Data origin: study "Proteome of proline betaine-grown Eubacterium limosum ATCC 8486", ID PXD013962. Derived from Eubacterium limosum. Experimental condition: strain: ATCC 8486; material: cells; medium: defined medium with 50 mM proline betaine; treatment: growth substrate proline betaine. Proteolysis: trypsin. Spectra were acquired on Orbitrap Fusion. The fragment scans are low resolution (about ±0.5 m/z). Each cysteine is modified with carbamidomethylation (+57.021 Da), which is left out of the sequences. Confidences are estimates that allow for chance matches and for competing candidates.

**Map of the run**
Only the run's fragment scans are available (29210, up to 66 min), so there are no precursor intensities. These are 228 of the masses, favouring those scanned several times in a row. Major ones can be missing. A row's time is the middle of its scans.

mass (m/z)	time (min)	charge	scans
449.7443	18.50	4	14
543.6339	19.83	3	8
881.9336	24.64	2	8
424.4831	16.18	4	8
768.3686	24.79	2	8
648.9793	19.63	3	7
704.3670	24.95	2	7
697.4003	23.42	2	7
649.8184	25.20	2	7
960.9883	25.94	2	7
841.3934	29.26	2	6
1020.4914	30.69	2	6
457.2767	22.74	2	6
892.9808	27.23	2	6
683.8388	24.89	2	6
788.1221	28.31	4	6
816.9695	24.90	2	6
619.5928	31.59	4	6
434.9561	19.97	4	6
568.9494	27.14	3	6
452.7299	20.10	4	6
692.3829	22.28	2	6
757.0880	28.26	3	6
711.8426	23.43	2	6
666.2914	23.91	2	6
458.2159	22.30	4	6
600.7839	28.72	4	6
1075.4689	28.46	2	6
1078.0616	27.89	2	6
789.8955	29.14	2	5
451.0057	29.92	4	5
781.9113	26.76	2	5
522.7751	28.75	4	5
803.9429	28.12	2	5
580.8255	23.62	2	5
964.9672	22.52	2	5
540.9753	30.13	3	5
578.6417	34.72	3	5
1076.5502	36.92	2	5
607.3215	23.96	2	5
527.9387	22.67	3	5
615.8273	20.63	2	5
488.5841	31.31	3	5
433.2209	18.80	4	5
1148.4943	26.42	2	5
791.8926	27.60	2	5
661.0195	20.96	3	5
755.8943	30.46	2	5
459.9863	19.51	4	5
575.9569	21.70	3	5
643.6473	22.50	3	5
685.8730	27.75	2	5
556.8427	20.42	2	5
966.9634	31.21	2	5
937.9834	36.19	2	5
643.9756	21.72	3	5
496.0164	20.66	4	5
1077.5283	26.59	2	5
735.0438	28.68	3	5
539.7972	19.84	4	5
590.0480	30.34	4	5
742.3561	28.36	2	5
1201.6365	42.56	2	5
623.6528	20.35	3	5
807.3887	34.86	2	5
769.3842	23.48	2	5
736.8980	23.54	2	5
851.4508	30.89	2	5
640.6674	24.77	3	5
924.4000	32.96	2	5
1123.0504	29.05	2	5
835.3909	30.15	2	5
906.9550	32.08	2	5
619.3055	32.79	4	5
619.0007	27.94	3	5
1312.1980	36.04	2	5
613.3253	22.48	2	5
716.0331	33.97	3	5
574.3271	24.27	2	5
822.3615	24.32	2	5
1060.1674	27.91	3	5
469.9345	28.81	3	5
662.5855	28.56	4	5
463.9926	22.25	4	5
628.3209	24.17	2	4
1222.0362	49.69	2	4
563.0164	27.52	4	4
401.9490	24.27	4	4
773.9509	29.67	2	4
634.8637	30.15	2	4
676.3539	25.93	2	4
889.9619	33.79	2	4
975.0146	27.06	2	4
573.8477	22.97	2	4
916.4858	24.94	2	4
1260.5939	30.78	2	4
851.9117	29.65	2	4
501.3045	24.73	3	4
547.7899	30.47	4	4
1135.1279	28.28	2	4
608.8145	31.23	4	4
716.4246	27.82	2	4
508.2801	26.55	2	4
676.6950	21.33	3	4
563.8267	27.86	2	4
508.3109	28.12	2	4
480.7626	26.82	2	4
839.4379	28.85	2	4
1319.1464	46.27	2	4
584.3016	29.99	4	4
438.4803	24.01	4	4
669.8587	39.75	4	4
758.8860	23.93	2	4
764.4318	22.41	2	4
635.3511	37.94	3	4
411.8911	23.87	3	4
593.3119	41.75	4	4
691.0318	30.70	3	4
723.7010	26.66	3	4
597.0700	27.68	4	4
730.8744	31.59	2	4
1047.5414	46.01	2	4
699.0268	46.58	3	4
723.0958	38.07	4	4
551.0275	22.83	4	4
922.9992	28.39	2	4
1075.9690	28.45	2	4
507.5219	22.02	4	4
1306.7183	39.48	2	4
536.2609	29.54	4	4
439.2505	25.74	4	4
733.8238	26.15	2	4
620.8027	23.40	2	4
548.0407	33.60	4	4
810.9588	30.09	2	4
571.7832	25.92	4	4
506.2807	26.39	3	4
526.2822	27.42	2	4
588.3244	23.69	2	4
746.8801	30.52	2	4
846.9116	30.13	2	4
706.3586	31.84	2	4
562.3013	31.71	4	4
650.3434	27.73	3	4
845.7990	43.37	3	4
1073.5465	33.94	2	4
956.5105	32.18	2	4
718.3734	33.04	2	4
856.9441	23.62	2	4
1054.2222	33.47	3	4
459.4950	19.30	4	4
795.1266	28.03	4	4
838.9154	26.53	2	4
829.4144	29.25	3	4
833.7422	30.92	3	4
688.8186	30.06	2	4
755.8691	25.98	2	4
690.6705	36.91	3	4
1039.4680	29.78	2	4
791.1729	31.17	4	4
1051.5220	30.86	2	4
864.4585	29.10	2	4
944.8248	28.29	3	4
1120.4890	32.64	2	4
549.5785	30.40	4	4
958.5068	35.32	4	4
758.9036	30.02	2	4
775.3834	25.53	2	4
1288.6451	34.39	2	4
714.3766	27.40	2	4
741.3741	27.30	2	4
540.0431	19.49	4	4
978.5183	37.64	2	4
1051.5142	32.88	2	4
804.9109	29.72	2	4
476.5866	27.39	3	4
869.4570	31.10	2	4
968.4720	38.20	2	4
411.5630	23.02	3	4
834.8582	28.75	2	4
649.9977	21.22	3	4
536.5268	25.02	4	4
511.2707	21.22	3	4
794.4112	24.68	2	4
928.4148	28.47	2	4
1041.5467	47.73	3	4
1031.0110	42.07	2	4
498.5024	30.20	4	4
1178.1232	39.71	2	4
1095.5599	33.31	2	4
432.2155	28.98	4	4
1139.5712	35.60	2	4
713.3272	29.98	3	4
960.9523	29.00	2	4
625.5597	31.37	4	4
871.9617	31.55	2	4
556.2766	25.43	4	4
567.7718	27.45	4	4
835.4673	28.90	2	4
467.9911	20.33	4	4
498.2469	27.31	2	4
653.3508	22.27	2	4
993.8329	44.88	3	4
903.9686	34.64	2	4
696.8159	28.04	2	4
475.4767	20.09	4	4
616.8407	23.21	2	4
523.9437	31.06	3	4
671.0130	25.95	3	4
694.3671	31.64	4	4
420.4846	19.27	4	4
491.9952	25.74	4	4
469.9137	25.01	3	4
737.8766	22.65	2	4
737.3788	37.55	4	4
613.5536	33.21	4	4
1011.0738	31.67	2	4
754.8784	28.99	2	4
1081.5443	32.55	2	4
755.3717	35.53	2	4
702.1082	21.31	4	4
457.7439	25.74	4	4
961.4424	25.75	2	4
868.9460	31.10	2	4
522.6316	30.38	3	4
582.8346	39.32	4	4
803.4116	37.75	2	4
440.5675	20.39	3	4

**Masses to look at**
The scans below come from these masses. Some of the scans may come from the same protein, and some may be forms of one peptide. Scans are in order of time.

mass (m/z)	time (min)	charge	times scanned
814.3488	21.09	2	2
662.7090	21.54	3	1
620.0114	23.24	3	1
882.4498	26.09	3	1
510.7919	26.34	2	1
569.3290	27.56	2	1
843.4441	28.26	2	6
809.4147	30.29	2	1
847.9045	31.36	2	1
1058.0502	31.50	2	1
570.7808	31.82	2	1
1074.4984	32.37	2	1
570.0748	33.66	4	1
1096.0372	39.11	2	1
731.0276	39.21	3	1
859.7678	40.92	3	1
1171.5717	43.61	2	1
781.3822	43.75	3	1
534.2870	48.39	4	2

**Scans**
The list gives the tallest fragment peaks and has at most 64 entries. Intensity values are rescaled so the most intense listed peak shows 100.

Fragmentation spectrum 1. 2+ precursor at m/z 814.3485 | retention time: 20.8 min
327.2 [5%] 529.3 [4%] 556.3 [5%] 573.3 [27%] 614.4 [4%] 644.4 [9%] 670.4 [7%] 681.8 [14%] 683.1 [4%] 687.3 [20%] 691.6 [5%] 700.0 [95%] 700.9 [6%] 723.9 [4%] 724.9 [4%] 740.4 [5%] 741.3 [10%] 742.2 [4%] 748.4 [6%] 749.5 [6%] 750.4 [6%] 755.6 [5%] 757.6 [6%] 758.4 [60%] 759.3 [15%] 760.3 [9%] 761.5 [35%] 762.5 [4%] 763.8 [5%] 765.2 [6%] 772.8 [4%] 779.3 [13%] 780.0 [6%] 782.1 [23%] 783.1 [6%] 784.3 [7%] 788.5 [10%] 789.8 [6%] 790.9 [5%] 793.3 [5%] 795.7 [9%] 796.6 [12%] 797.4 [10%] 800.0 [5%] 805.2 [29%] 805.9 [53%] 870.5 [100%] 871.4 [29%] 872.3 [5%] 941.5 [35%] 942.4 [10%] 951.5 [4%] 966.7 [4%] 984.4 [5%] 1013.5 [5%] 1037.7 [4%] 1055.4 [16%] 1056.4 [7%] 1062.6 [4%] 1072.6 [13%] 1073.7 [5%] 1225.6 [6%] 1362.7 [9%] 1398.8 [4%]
Best match: NDPNDMAPEAPAEEK
Confidence in the match: almost certain
Fragment matches: 327.2 = b3, 573.3 = y5, 644.4 = y6, 670.4 = b6-NH3, 687.3 = b6, 700.0 = y13^2+, 740.4 = b7-H2O, 741.3 = b7-NH3, 742.2 = b7-NH3 13C, 758.4 = b7, 759.3 = b7 13C, 805.2 = p-H2O^2+, 870.5 = y8, 871.4 = y8 13C, 941.5 = y9, 942.4 = y9 13C, 984.4 = b9, 1055.4 = b10, 1056.4 = b10 13C, 1072.6 = y10, 1073.7 = y10 13C, 1398.8 = y13

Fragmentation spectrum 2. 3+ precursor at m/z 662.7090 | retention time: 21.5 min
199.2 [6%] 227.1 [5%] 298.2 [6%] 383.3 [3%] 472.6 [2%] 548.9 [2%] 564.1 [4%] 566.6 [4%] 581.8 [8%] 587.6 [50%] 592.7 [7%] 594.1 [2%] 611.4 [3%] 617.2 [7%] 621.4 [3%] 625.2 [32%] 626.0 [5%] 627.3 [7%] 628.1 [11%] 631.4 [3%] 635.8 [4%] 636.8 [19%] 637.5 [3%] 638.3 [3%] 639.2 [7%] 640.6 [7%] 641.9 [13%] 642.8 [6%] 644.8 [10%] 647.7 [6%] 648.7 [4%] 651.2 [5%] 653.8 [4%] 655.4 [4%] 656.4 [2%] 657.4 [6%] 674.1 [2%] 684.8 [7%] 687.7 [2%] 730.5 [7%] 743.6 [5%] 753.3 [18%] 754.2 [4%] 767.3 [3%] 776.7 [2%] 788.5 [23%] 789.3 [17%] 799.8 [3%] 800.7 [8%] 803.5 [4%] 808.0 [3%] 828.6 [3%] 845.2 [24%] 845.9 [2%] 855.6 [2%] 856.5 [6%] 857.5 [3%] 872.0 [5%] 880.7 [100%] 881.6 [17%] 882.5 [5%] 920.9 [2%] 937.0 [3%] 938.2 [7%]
Best match: ILAIAHVHAQETAENLKK
Confidence in the match: almost certain
Fragment matches: 199.2 = a2, 227.1 = b2, 298.2 = b3, 587.6 = y16^3+, 625.2 = y17^3+, 631.4 = y5, 753.3 = y13^2+, 788.5 = y14^2+, 803.5 = y7, 845.2 = y15^2+, 855.6 = b8, 880.7 = y16^2+, 937.0 = y17^2+

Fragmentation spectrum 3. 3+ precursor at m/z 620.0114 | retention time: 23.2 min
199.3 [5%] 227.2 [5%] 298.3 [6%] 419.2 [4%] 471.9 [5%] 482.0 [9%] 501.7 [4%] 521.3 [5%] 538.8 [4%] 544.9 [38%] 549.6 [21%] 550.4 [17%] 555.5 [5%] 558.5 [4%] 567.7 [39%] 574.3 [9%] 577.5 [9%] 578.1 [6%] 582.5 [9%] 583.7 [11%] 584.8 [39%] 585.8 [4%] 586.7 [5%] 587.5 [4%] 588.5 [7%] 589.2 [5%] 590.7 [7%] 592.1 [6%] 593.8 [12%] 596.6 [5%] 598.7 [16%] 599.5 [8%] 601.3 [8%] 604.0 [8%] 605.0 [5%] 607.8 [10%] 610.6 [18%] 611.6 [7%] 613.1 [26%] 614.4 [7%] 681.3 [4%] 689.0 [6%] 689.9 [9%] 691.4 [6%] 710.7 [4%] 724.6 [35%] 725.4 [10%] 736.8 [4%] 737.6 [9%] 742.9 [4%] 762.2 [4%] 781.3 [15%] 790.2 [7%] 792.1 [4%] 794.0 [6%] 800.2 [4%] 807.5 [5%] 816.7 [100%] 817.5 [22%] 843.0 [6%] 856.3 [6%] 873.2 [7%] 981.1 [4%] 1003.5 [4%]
Compared with scan 2, the neutral mass is about 128.09 Da lighter. The peaks in common include scan 2's b2 and b3. Moved by the same mass, divided by the ion's charge: scan 2's y13^2+ to 689.0 (y12^2+ here), y14^2+ to 724.6 (y13^2+ here), y15^2+ to 781.3 (y14^2+ here), y16^2+ to 816.7 (y15^2+ here), y16^3+ to 544.9 (y15^3+ here).
Best match: ILAIAHVHAQETAENLK
Confidence in the match: almost certain
Fragment matches: 227.2 = b2, 298.3 = b3, 544.9 = y15^3+, 574.3 = y5, 582.5 = y16^3+, 583.7 = b11-H2O^2+ or b11-NH3^2+, 601.3 = b6-H2O, 689.0 = y12^2+, 724.6 = y13^2+, 742.9 = b14^2+, 781.3 = y14^2+, 816.7 = y15^2+, 873.2 = y16^2+, 1003.5 = y9

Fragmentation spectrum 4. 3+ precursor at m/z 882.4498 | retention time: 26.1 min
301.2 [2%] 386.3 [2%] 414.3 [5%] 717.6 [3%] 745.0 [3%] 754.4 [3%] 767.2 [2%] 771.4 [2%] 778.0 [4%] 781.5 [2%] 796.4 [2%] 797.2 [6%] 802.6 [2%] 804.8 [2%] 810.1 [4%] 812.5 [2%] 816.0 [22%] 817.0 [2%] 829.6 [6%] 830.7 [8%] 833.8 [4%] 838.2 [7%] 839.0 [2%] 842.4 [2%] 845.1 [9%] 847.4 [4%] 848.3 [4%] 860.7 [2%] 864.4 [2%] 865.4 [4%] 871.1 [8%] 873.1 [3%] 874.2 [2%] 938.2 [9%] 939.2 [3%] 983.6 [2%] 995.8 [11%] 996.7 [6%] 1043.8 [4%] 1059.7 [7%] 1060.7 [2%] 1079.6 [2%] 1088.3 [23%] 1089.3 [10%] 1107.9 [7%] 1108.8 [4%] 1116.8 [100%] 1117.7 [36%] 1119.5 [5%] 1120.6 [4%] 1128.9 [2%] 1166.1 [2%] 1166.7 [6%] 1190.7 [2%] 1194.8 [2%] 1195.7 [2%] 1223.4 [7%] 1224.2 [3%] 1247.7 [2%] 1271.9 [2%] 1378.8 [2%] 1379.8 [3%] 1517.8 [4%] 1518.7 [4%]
Best match: LSGGVGGQDSIAAVGVAAHETGHAIQDK
Confidence in the match: almost certain
Fragment matches: 414.3 = b5, 717.6 = y14^2+, 754.4 = b9-NH3, 771.4 = b9, 802.6 = y16^2+, 838.2 = y17^2+, 845.1 = y27^3+, 938.2 = y19^2+, 995.8 = y20^2+, 1059.7 = y21^2+, 1088.3 = y22^2+, 1116.8 = y23^2+, 1166.1 = y24^2+, 1223.4 = y26^2+

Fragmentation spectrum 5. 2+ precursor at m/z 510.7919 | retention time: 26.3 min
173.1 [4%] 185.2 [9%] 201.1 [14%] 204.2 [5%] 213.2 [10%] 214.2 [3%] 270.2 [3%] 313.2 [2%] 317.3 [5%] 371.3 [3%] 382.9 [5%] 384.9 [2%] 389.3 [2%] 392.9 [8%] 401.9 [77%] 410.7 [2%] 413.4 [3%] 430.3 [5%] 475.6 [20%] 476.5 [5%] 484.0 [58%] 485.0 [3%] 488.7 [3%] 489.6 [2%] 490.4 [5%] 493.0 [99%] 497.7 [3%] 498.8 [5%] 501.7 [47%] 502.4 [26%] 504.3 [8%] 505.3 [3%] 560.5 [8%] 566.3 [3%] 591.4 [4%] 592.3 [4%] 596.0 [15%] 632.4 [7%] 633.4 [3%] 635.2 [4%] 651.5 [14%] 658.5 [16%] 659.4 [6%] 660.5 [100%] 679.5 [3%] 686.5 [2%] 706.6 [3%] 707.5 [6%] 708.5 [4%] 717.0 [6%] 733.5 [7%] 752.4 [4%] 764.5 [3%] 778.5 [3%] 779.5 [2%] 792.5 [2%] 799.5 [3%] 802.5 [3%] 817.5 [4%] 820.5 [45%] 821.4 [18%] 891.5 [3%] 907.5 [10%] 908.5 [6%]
Best match: ISSTMALLGK
Confidence in the match: almost certain
Fragment matches: 173.1 = a2, 201.1 = b2, 204.2 = y2, 270.2 = b3-H2O, 317.3 = y3, 371.3 = b4-H2O, 389.3 = b4, 401.9 = y8-H2O^2+, 413.4 = y4-NH3, 430.3 = y4, 501.7 = p-H2O^2+, 591.4 = b6, 632.4 = y6, 633.4 = y6 13C, 686.5 = b7-H2O, 733.5 = y7, 799.5 = b8-H2O, 802.5 = y8-H2O, 817.5 = b8, 820.5 = y8, 821.4 = y8 13C, 907.5 = y9, 908.5 = y9 13C

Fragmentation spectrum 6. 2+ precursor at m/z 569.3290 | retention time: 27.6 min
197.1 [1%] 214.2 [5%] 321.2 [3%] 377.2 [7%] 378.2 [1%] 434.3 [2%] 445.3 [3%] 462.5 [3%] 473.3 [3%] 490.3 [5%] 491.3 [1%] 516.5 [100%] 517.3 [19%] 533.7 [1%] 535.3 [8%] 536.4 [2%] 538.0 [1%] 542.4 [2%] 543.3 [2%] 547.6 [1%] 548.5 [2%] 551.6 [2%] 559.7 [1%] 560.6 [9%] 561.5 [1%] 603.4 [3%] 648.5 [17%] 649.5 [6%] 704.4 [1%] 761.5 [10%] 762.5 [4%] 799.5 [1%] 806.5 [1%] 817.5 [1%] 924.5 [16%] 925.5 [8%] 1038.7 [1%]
Best match: VNYIITISSK
Confidence in the match: almost certain
Fragment matches: 197.1 = b2-NH3, 214.2 = b2, 321.2 = y3, 377.2 = b3, 378.2 = b3 13C, 434.3 = y4, 473.3 = b4-NH3, 490.3 = b4, 491.3 = b4 13C, 535.3 = y5, 536.4 = y5 13C, 560.6 = p-H2O^2+, 603.4 = b5, 648.5 = y6, 649.5 = y6 13C, 761.5 = y7, 762.5 = y7 13C, 799.5 = b7-H2O, 817.5 = b7, 924.5 = y8, 925.5 = y8 13C

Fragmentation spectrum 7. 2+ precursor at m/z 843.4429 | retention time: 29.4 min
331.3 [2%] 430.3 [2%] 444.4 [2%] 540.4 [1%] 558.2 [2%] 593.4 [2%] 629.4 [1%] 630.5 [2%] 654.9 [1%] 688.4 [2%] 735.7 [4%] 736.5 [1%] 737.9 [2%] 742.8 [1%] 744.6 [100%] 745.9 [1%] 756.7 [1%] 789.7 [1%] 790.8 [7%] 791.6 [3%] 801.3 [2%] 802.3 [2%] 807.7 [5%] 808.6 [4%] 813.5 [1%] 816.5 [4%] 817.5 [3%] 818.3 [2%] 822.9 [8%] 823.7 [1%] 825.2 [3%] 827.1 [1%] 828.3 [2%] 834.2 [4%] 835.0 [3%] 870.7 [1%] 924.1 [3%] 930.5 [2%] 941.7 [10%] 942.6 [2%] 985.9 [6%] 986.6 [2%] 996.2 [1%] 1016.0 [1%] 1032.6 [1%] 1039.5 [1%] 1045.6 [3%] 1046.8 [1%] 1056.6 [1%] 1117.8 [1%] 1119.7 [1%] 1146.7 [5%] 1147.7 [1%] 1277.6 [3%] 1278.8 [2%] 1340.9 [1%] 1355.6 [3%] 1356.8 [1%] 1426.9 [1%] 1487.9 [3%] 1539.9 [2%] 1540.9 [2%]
Best match: VVPIMTDNGEGEIALK
Confidence in the match: almost certain
Fragment matches: 331.3 = y3, 444.4 = y4, 630.5 = y6, 744.6 = y14^2+, 816.5 = y8, 930.5 = y9, 1045.6 = y10, 1056.6 = b10, 1146.7 = y11, 1147.7 = y11 13C, 1277.6 = y12, 1278.8 = y12 13C, 1355.6 = b13, 1356.8 = b13 13C, 1487.9 = y14, 1539.9 = b15, 1540.9 = b15 13C

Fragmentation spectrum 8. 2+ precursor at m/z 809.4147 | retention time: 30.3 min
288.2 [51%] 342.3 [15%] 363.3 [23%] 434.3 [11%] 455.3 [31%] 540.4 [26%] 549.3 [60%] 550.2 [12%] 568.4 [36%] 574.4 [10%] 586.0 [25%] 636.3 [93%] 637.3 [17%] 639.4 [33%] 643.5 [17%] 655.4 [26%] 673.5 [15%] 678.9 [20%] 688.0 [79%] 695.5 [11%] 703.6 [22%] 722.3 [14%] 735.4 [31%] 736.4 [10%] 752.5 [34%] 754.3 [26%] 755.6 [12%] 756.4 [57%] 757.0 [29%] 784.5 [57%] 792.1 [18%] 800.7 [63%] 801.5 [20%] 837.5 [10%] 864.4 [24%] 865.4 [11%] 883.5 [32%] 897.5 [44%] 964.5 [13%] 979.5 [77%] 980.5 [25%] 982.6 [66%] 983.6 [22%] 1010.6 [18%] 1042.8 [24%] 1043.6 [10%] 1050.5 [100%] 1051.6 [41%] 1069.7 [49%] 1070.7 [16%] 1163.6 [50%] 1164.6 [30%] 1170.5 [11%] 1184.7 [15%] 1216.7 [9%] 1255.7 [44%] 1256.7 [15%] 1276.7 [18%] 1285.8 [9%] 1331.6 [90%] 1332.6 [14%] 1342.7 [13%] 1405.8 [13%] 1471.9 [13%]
Best match: LVEIIADEVSDASEK
Confidence in the match: almost certain
Fragment matches: 342.3 = b3, 363.3 = y3, 434.3 = y4, 455.3 = b4, 540.4 = a5, 549.3 = y5, 550.2 = y5 13C, 568.4 = b5, 636.3 = y6, 637.3 = y6 13C, 639.4 = b6, 703.6 = y13^2+, 735.4 = y7, 800.7 = p-H2O^2+, 864.4 = y8, 865.4 = y8 13C, 883.5 = b8, 964.5 = b9-H2O, 979.5 = y9, 980.5 = y9 13C, 982.6 = b9, 983.6 = b9 13C, 1050.5 = y10, 1051.6 = y10 13C, 1069.7 = b10, 1070.7 = b10 13C, 1163.6 = y11, 1164.6 = y11 13C, 1184.7 = b11, 1255.7 = b12, 1256.7 = b12 13C, 1276.7 = y12, 1342.7 = b13, 1405.8 = y13, 1471.9 = b14

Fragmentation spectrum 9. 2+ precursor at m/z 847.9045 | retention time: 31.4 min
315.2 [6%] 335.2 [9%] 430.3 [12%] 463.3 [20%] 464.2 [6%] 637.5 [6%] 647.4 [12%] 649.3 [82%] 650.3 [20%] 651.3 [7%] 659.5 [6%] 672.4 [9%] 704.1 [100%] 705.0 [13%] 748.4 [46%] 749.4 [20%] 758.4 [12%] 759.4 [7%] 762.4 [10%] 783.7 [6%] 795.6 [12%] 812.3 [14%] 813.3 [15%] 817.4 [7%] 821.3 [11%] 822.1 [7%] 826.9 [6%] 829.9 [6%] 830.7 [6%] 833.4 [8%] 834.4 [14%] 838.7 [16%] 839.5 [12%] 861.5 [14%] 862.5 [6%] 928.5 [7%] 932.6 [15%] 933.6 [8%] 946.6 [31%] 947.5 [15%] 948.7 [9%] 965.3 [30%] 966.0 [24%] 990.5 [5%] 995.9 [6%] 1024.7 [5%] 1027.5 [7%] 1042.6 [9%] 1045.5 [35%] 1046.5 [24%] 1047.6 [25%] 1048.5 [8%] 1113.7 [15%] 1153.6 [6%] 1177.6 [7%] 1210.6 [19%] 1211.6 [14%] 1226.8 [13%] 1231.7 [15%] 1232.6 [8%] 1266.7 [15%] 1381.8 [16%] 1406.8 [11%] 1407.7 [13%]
Best match: no reliable match

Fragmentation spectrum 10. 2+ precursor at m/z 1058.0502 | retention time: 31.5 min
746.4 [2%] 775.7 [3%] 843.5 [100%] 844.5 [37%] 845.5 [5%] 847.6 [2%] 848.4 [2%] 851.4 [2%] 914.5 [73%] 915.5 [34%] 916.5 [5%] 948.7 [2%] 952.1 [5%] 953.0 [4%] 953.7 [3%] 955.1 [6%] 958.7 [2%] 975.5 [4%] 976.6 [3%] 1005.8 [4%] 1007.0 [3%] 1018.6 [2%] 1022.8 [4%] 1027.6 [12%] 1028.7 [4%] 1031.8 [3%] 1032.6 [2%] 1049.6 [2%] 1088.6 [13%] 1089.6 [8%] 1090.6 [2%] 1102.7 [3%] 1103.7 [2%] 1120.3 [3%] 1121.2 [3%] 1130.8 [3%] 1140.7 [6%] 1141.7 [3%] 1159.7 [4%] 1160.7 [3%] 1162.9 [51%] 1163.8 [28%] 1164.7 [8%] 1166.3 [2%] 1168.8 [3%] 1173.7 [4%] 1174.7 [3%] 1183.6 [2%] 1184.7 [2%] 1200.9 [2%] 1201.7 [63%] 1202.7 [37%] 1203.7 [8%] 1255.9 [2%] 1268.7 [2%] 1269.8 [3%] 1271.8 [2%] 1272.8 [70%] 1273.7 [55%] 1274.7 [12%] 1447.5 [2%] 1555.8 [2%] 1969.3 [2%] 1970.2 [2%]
Best match: AVAALEEYQLIAPGEEQGVK
Confidence in the match: almost certain
Fragment matches: 843.5 = y8, 844.5 = y8 13C, 914.5 = y9, 915.5 = y9 13C, 975.5 = b9, 976.6 = b9 13C, 1022.8 = y19^2+, 1027.6 = y10, 1028.7 = y10 13C, 1088.6 = b10, 1089.6 = b10 13C, 1140.7 = y11, 1141.7 = y11 13C, 1173.7 = a11, 1184.7 = b11-NH3, 1201.7 = b11, 1202.7 = b11 13C, 1272.8 = b12, 1273.7 = b12 13C, 1555.8 = b15

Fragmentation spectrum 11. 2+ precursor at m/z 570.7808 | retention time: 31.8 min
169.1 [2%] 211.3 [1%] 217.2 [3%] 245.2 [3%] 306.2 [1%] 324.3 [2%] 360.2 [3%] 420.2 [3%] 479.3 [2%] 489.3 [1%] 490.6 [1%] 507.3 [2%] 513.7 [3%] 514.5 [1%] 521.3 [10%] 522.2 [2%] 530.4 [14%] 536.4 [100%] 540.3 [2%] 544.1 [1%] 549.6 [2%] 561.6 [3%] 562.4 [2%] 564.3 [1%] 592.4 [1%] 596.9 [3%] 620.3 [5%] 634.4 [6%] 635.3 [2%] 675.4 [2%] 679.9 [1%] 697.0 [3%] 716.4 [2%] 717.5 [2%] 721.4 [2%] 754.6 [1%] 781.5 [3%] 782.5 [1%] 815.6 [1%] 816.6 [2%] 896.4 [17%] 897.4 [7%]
Best match: LMDFITNMR
Confidence in the match: almost certain
Fragment matches: 217.2 = a2, 245.2 = b2, 306.2 = y2, 360.2 = b3, 420.2 = y3, 507.3 = b4, 521.3 = y4, 522.2 = y4 13C, 620.3 = b5, 634.4 = y5, 635.3 = y5 13C, 721.4 = b6, 781.5 = y6, 782.5 = y6 13C, 896.4 = y7, 897.4 = y7 13C

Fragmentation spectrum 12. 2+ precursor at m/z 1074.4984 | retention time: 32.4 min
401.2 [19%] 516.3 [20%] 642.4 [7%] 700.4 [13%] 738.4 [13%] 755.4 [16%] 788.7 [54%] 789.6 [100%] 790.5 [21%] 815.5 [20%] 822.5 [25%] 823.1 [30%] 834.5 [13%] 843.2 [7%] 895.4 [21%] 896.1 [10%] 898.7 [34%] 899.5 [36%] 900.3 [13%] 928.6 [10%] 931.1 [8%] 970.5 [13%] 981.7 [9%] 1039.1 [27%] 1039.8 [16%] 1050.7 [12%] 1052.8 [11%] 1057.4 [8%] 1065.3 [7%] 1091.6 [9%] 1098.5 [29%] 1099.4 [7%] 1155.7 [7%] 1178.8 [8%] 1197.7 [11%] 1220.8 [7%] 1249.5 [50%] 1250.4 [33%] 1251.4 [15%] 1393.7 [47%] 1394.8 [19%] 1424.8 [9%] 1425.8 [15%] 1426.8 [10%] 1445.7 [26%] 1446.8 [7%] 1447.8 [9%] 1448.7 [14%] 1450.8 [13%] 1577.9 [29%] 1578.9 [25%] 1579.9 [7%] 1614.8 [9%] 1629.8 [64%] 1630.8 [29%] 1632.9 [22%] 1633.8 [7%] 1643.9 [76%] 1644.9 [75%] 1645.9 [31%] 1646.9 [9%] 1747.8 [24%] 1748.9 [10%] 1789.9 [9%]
Best match: VSTACPSPQEYLDAIDPER
Confidence in the match: almost certain
Fragment matches: 401.2 = y3, 516.3 = y4, 700.4 = y6, 815.5 = y7, 895.4 = y15^2+, 928.6 = y8, 931.1 = y16^2+, 981.7 = y17^2+, 1057.4 = b10, 1091.6 = y9, 1445.7 = y12, 1446.8 = y12 13C, 1448.7 = b13, 1614.8 = b15-H2O, 1629.8 = y14, 1630.8 = y14 13C, 1632.9 = b15, 1633.8 = b15 13C, 1747.8 = b16, 1748.9 = b16 13C, 1789.9 = y15

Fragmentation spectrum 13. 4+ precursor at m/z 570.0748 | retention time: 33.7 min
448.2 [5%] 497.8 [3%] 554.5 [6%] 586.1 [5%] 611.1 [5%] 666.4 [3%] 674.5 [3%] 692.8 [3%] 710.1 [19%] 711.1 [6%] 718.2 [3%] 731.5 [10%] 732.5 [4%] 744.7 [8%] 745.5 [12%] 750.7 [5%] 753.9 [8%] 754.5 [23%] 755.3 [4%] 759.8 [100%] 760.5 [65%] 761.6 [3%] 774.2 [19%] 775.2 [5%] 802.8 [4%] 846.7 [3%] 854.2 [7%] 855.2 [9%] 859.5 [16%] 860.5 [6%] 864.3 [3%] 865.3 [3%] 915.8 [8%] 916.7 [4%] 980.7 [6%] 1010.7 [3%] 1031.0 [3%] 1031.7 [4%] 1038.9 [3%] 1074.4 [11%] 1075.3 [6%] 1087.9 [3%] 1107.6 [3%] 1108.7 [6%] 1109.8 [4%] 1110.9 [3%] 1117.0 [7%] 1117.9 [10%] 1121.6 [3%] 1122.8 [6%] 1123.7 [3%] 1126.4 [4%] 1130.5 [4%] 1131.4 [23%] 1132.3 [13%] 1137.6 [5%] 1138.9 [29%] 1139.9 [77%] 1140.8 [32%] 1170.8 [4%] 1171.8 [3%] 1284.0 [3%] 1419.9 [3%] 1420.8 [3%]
Best match: no peptide assigned

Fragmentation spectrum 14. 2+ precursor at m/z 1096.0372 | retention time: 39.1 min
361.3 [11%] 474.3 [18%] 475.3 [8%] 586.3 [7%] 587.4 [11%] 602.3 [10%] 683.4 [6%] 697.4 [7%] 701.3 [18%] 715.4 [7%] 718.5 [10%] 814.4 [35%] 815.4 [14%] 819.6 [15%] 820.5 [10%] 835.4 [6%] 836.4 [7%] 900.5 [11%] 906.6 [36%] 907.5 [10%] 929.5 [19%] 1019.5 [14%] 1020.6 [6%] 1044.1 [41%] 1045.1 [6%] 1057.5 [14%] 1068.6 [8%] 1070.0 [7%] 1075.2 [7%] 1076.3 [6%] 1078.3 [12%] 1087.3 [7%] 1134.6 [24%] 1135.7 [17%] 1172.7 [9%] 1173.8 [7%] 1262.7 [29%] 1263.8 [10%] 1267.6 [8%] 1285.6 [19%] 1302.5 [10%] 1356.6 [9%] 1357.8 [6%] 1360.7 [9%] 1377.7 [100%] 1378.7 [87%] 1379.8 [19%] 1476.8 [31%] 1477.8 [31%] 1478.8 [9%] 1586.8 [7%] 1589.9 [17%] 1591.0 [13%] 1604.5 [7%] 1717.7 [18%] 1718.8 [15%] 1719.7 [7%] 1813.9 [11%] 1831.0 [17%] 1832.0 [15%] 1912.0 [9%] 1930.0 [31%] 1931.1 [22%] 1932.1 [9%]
Best match: IDDEELVDQDLSTMLLVDK
Confidence in the match: almost certain
Fragment matches: 361.3 = y3, 474.3 = y4, 475.3 = y4 13C, 587.4 = y5, 602.3 = b5, 697.4 = b6-H2O, 701.3 = y6-NH3, 715.4 = b6, 718.5 = y6, 814.4 = b7, 815.4 = b7 13C, 819.6 = y7, 906.6 = y8, 907.5 = y8 13C, 929.5 = b8, 1019.5 = y9, 1020.6 = y9 13C, 1057.5 = b9, 1134.6 = y10, 1135.7 = y10 13C, 1262.7 = y11, 1263.8 = y11 13C, 1267.6 = b11-H2O, 1285.6 = b11, 1360.7 = y12-NH3, 1377.7 = y12, 1378.7 = y12 13C, 1476.8 = y13, 1477.8 = y13 13C, 1586.8 = b14-H2O, 1589.9 = y14, 1591.0 = y14 13C, 1717.7 = b15, 1813.9 = b16-NH3, 1831.0 = b16 or y16-NH3, 1912.0 = b17-H2O, 1930.0 = b17, 1931.1 = b17 13C

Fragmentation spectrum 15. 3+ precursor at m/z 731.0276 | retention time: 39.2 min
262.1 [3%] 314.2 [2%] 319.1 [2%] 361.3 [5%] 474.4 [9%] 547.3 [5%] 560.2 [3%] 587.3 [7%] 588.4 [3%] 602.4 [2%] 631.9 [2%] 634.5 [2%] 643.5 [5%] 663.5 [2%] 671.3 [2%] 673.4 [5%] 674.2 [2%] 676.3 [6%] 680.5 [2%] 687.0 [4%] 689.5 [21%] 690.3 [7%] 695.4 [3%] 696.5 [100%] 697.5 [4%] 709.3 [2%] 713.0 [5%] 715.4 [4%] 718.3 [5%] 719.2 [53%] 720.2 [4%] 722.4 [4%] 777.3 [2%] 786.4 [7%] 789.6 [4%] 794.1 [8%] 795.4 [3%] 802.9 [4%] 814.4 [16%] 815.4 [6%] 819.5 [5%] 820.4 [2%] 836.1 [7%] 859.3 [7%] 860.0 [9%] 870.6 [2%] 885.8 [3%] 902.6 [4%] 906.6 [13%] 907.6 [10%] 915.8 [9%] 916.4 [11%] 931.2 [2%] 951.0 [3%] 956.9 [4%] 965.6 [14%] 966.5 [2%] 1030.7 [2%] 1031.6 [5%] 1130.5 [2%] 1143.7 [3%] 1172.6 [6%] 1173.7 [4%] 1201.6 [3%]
The same neutral mass as scan 14, in a different charge state and at about the same time. Recurring here: that scan's b5, b6, b7, y3, y4, y7 and y8.
Best match: IDDEELVDQDLSTMLLVDK
Confidence in the match: almost certain
Fragment matches: 262.1 = y2, 361.3 = y3, 474.4 = y4, 602.4 = b5, 643.5 = b11^2+, 687.0 = b12^2+, 689.5 = y12^2+, 715.4 = b6, 795.4 = y14^2+, 802.9 = b14^2+, 814.4 = b7, 815.4 = b7 13C, 819.5 = y7, 820.4 = y7 13C, 906.6 = y8, 907.6 = y8 13C, 916.4 = b16^2+, 965.6 = b17^2+, 1172.6 = b10, 1173.7 = b10 13C

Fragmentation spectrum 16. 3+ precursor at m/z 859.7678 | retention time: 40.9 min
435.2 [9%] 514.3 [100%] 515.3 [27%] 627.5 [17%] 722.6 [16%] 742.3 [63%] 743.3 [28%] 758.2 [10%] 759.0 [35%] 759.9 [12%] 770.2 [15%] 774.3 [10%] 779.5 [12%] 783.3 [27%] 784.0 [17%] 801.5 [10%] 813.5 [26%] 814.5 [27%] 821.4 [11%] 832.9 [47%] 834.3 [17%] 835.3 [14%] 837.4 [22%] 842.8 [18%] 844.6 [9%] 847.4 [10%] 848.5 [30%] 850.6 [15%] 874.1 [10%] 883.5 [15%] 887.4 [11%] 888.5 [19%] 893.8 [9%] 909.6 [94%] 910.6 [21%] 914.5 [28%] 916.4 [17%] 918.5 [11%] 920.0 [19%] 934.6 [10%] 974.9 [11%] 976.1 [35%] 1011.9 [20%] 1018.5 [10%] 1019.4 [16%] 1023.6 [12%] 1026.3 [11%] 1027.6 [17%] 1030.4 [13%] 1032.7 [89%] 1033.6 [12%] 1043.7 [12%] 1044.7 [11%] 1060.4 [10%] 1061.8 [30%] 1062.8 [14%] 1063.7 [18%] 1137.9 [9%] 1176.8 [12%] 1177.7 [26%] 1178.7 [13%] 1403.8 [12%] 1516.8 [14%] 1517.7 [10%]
Best match: IIVDSCLDFNPEIFTADLPLER
Confidence in the match: almost certain
Fragment matches: 514.3 = y4, 515.3 = y4 13C, 627.5 = y5, 742.3 = y6, 743.3 = y6 13C, 758.2 = y13^2+, 759.0 = b13^2+, 801.5 = b7, 813.5 = y7, 832.9 = b14^2+, 874.1 = b15-H2O^2+, 909.6 = b16-H2O^2+, 914.5 = y8, 916.4 = b8, 918.5 = b16^2+, 976.1 = b17^2+, 1023.6 = b18-H2O^2+, 1032.7 = b18^2+, 1061.8 = y9, 1062.8 = y9 13C, 1063.7 = b9, 1137.9 = b20^2+, 1177.7 = b10, 1178.7 = b10 13C, 1403.8 = b12, 1516.8 = b13, 1517.7 = b13 13C

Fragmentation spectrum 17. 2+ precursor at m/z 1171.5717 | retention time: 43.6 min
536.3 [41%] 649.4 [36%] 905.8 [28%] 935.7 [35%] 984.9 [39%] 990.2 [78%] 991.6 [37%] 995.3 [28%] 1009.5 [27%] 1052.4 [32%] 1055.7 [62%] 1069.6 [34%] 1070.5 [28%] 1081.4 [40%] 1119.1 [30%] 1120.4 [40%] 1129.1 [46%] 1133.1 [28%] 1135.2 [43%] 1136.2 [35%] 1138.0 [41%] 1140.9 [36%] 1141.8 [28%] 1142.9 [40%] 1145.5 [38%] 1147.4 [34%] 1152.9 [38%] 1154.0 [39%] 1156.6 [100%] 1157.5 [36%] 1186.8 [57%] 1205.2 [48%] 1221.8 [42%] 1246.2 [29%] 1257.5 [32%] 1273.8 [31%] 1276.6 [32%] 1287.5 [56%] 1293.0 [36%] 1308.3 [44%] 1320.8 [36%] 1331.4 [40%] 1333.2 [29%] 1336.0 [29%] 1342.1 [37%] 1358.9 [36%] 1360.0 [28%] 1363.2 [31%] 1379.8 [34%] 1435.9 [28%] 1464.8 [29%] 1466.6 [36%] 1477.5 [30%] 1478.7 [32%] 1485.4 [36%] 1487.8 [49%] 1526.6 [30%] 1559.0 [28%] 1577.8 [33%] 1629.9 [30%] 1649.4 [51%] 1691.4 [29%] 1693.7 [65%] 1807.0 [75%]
Best match: NTEALIAAAEAMSQEYLNQFK
Confidence in the match: highly likely
Fragment matches: 536.3 = y4, 649.4 = y5, 1055.7 = b11, 1069.6 = y8, 1070.5 = y8 13C, 1156.6 = y9, 1157.5 = y9 13C, 1186.8 = b12, 1273.8 = b13, 1287.5 = y10, 1358.9 = y11, 1360.0 = y11 13C, 1487.8 = y12, 1559.0 = y13, 1629.9 = y14, 1807.0 = b17

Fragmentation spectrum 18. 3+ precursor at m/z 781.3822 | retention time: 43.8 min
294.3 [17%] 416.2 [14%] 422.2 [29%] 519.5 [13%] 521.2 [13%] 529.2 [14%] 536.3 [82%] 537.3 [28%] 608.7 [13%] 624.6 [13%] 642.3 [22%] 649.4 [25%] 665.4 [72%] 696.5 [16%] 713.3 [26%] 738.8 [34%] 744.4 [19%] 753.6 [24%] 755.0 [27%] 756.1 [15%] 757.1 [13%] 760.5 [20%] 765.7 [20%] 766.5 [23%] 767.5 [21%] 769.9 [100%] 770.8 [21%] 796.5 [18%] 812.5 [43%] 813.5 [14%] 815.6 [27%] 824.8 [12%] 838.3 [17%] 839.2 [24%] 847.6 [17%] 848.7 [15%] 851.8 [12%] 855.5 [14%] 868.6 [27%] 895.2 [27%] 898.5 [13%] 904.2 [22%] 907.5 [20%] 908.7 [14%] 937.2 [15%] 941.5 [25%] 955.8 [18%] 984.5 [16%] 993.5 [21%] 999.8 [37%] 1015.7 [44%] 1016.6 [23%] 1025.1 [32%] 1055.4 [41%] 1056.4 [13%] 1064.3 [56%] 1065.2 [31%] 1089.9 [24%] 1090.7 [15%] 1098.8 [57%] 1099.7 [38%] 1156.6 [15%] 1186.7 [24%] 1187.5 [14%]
Same neutral mass as scan 17, at another charge and at about the same time. Recurring here: scan 17's b12, y4, y5 and y9.
Best match: NTEALIAAAEAMSQEYLNQFK
Confidence in the match: almost certain
Fragment matches: 294.3 = y2, 416.2 = b4, 422.2 = y3, 519.5 = b11-H2O^2+, 529.2 = b5, 536.3 = y4, 537.3 = y4 13C, 642.3 = b6, 649.4 = y5, 744.4 = y12^2+, 812.5 = y6, 813.5 = y6 13C, 815.6 = y14^2+, 847.6 = b16^2+, 855.5 = b9, 904.2 = b17^2+, 907.5 = y16^2+, 941.5 = y7, 984.5 = b10, 999.8 = y18^2+, 1025.1 = b19^2+, 1064.3 = y19^2+, 1098.8 = b20^2+, 1156.6 = y9, 1186.7 = b12, 1187.5 = b12 13C

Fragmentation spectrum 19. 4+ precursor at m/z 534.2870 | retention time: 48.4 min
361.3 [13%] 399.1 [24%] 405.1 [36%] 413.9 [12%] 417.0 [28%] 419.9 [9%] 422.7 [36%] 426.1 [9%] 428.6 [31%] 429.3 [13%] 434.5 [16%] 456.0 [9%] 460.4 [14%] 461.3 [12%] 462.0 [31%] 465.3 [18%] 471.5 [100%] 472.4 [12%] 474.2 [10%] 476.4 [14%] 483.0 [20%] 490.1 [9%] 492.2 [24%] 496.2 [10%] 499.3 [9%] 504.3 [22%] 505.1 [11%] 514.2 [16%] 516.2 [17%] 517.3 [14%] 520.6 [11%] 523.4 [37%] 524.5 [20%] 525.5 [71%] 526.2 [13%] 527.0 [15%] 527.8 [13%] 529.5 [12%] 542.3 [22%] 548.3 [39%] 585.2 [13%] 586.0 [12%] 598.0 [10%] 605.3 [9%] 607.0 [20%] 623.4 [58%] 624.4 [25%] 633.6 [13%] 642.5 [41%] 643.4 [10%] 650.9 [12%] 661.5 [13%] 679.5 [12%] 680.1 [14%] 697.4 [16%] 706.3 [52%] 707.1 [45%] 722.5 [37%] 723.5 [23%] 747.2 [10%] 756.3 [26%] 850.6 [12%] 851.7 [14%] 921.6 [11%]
Best match: unknown

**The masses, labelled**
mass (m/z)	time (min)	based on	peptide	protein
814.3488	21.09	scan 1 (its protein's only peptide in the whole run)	NDPNDMAPEAPAEEK	Uncharacterized protein (A0AAC9QWT1) (rests on one peptide)
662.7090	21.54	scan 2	ILAIAHVHAQETAENLKK	Fatty acid-binding protein DegV (A0AAC9QQP7)
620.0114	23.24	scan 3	ILAIAHVHAQETAENLK	Fatty acid-binding protein DegV (A0AAC9QQP7)
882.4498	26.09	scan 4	LSGGVGGQDSIAAVGVAAHETGHAIQDK	Zinc metallopeptidase (A0ABT5ULH2)
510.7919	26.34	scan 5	ISSTMALLGK	Fatty acid-binding protein DegV (A0AAC9QQP7)
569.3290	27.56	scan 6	VNYIITISSK	Fatty acid-binding protein DegV (A0AAC9QQP7)
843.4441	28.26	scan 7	VVPIMTDNGEGEIALK	Fatty acid-binding protein DegV (A0AAC9QQP7)
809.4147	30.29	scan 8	LVEIIADEVSDASEK	Fatty acid-binding protein DegV (A0AAC9QQP7)
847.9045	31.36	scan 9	unknown	-
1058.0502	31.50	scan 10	AVAALEEYQLIAPGEEQGVK	Zinc metallopeptidase (A0ABT5ULH2)
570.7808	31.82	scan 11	LMDFITNMR	Fatty acid-binding protein DegV (A0AAC9QQP7)
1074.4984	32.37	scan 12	VSTACPSPQEYLDAIDPER	Fatty acid-binding protein DegV (A0AAC9QQP7)
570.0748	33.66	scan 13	unknown	-
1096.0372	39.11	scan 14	IDDEELVDQDLSTMLLVDK	Fatty acid-binding protein DegV (A0AAC9QQP7)
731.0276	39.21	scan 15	IDDEELVDQDLSTMLLVDK	Fatty acid-binding protein DegV (A0AAC9QQP7)
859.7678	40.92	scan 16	IIVDSCLDFNPEIFTADLPLER	Fatty acid-binding protein DegV (A0AAC9QQP7)
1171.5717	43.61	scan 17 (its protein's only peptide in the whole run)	NTEALIAAAEAMSQEYLNQFK	Metalloregulator ArsR/SmtB family transcription factor (A0AAC9QSI2) (rests on one peptide)
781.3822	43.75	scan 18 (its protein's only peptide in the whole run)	NTEALIAAAEAMSQEYLNQFK	Metalloregulator ArsR/SmtB family transcription factor (A0AAC9QSI2) (rests on one peptide)
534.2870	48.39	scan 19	unknown	-

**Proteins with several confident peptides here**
- Scans 2, 3, 5, 6, 7, 8, 11, 12, 14, 15 and 16: 10 peptides of Fatty acid-binding protein DegV (B2M23_00725, A0AAC9QQP7). These scans cover residues 5-26, 33-51, 59-87, 147-155, 172-181, 185-200 and 213-245 of its 278 residues.
- Scans 4 and 10: 2 peptides of Zinc metallopeptidase (PTZ04_05815, A0ABT5ULH2). These scans cover residues 82-109 and 182-201 of its 232 residues.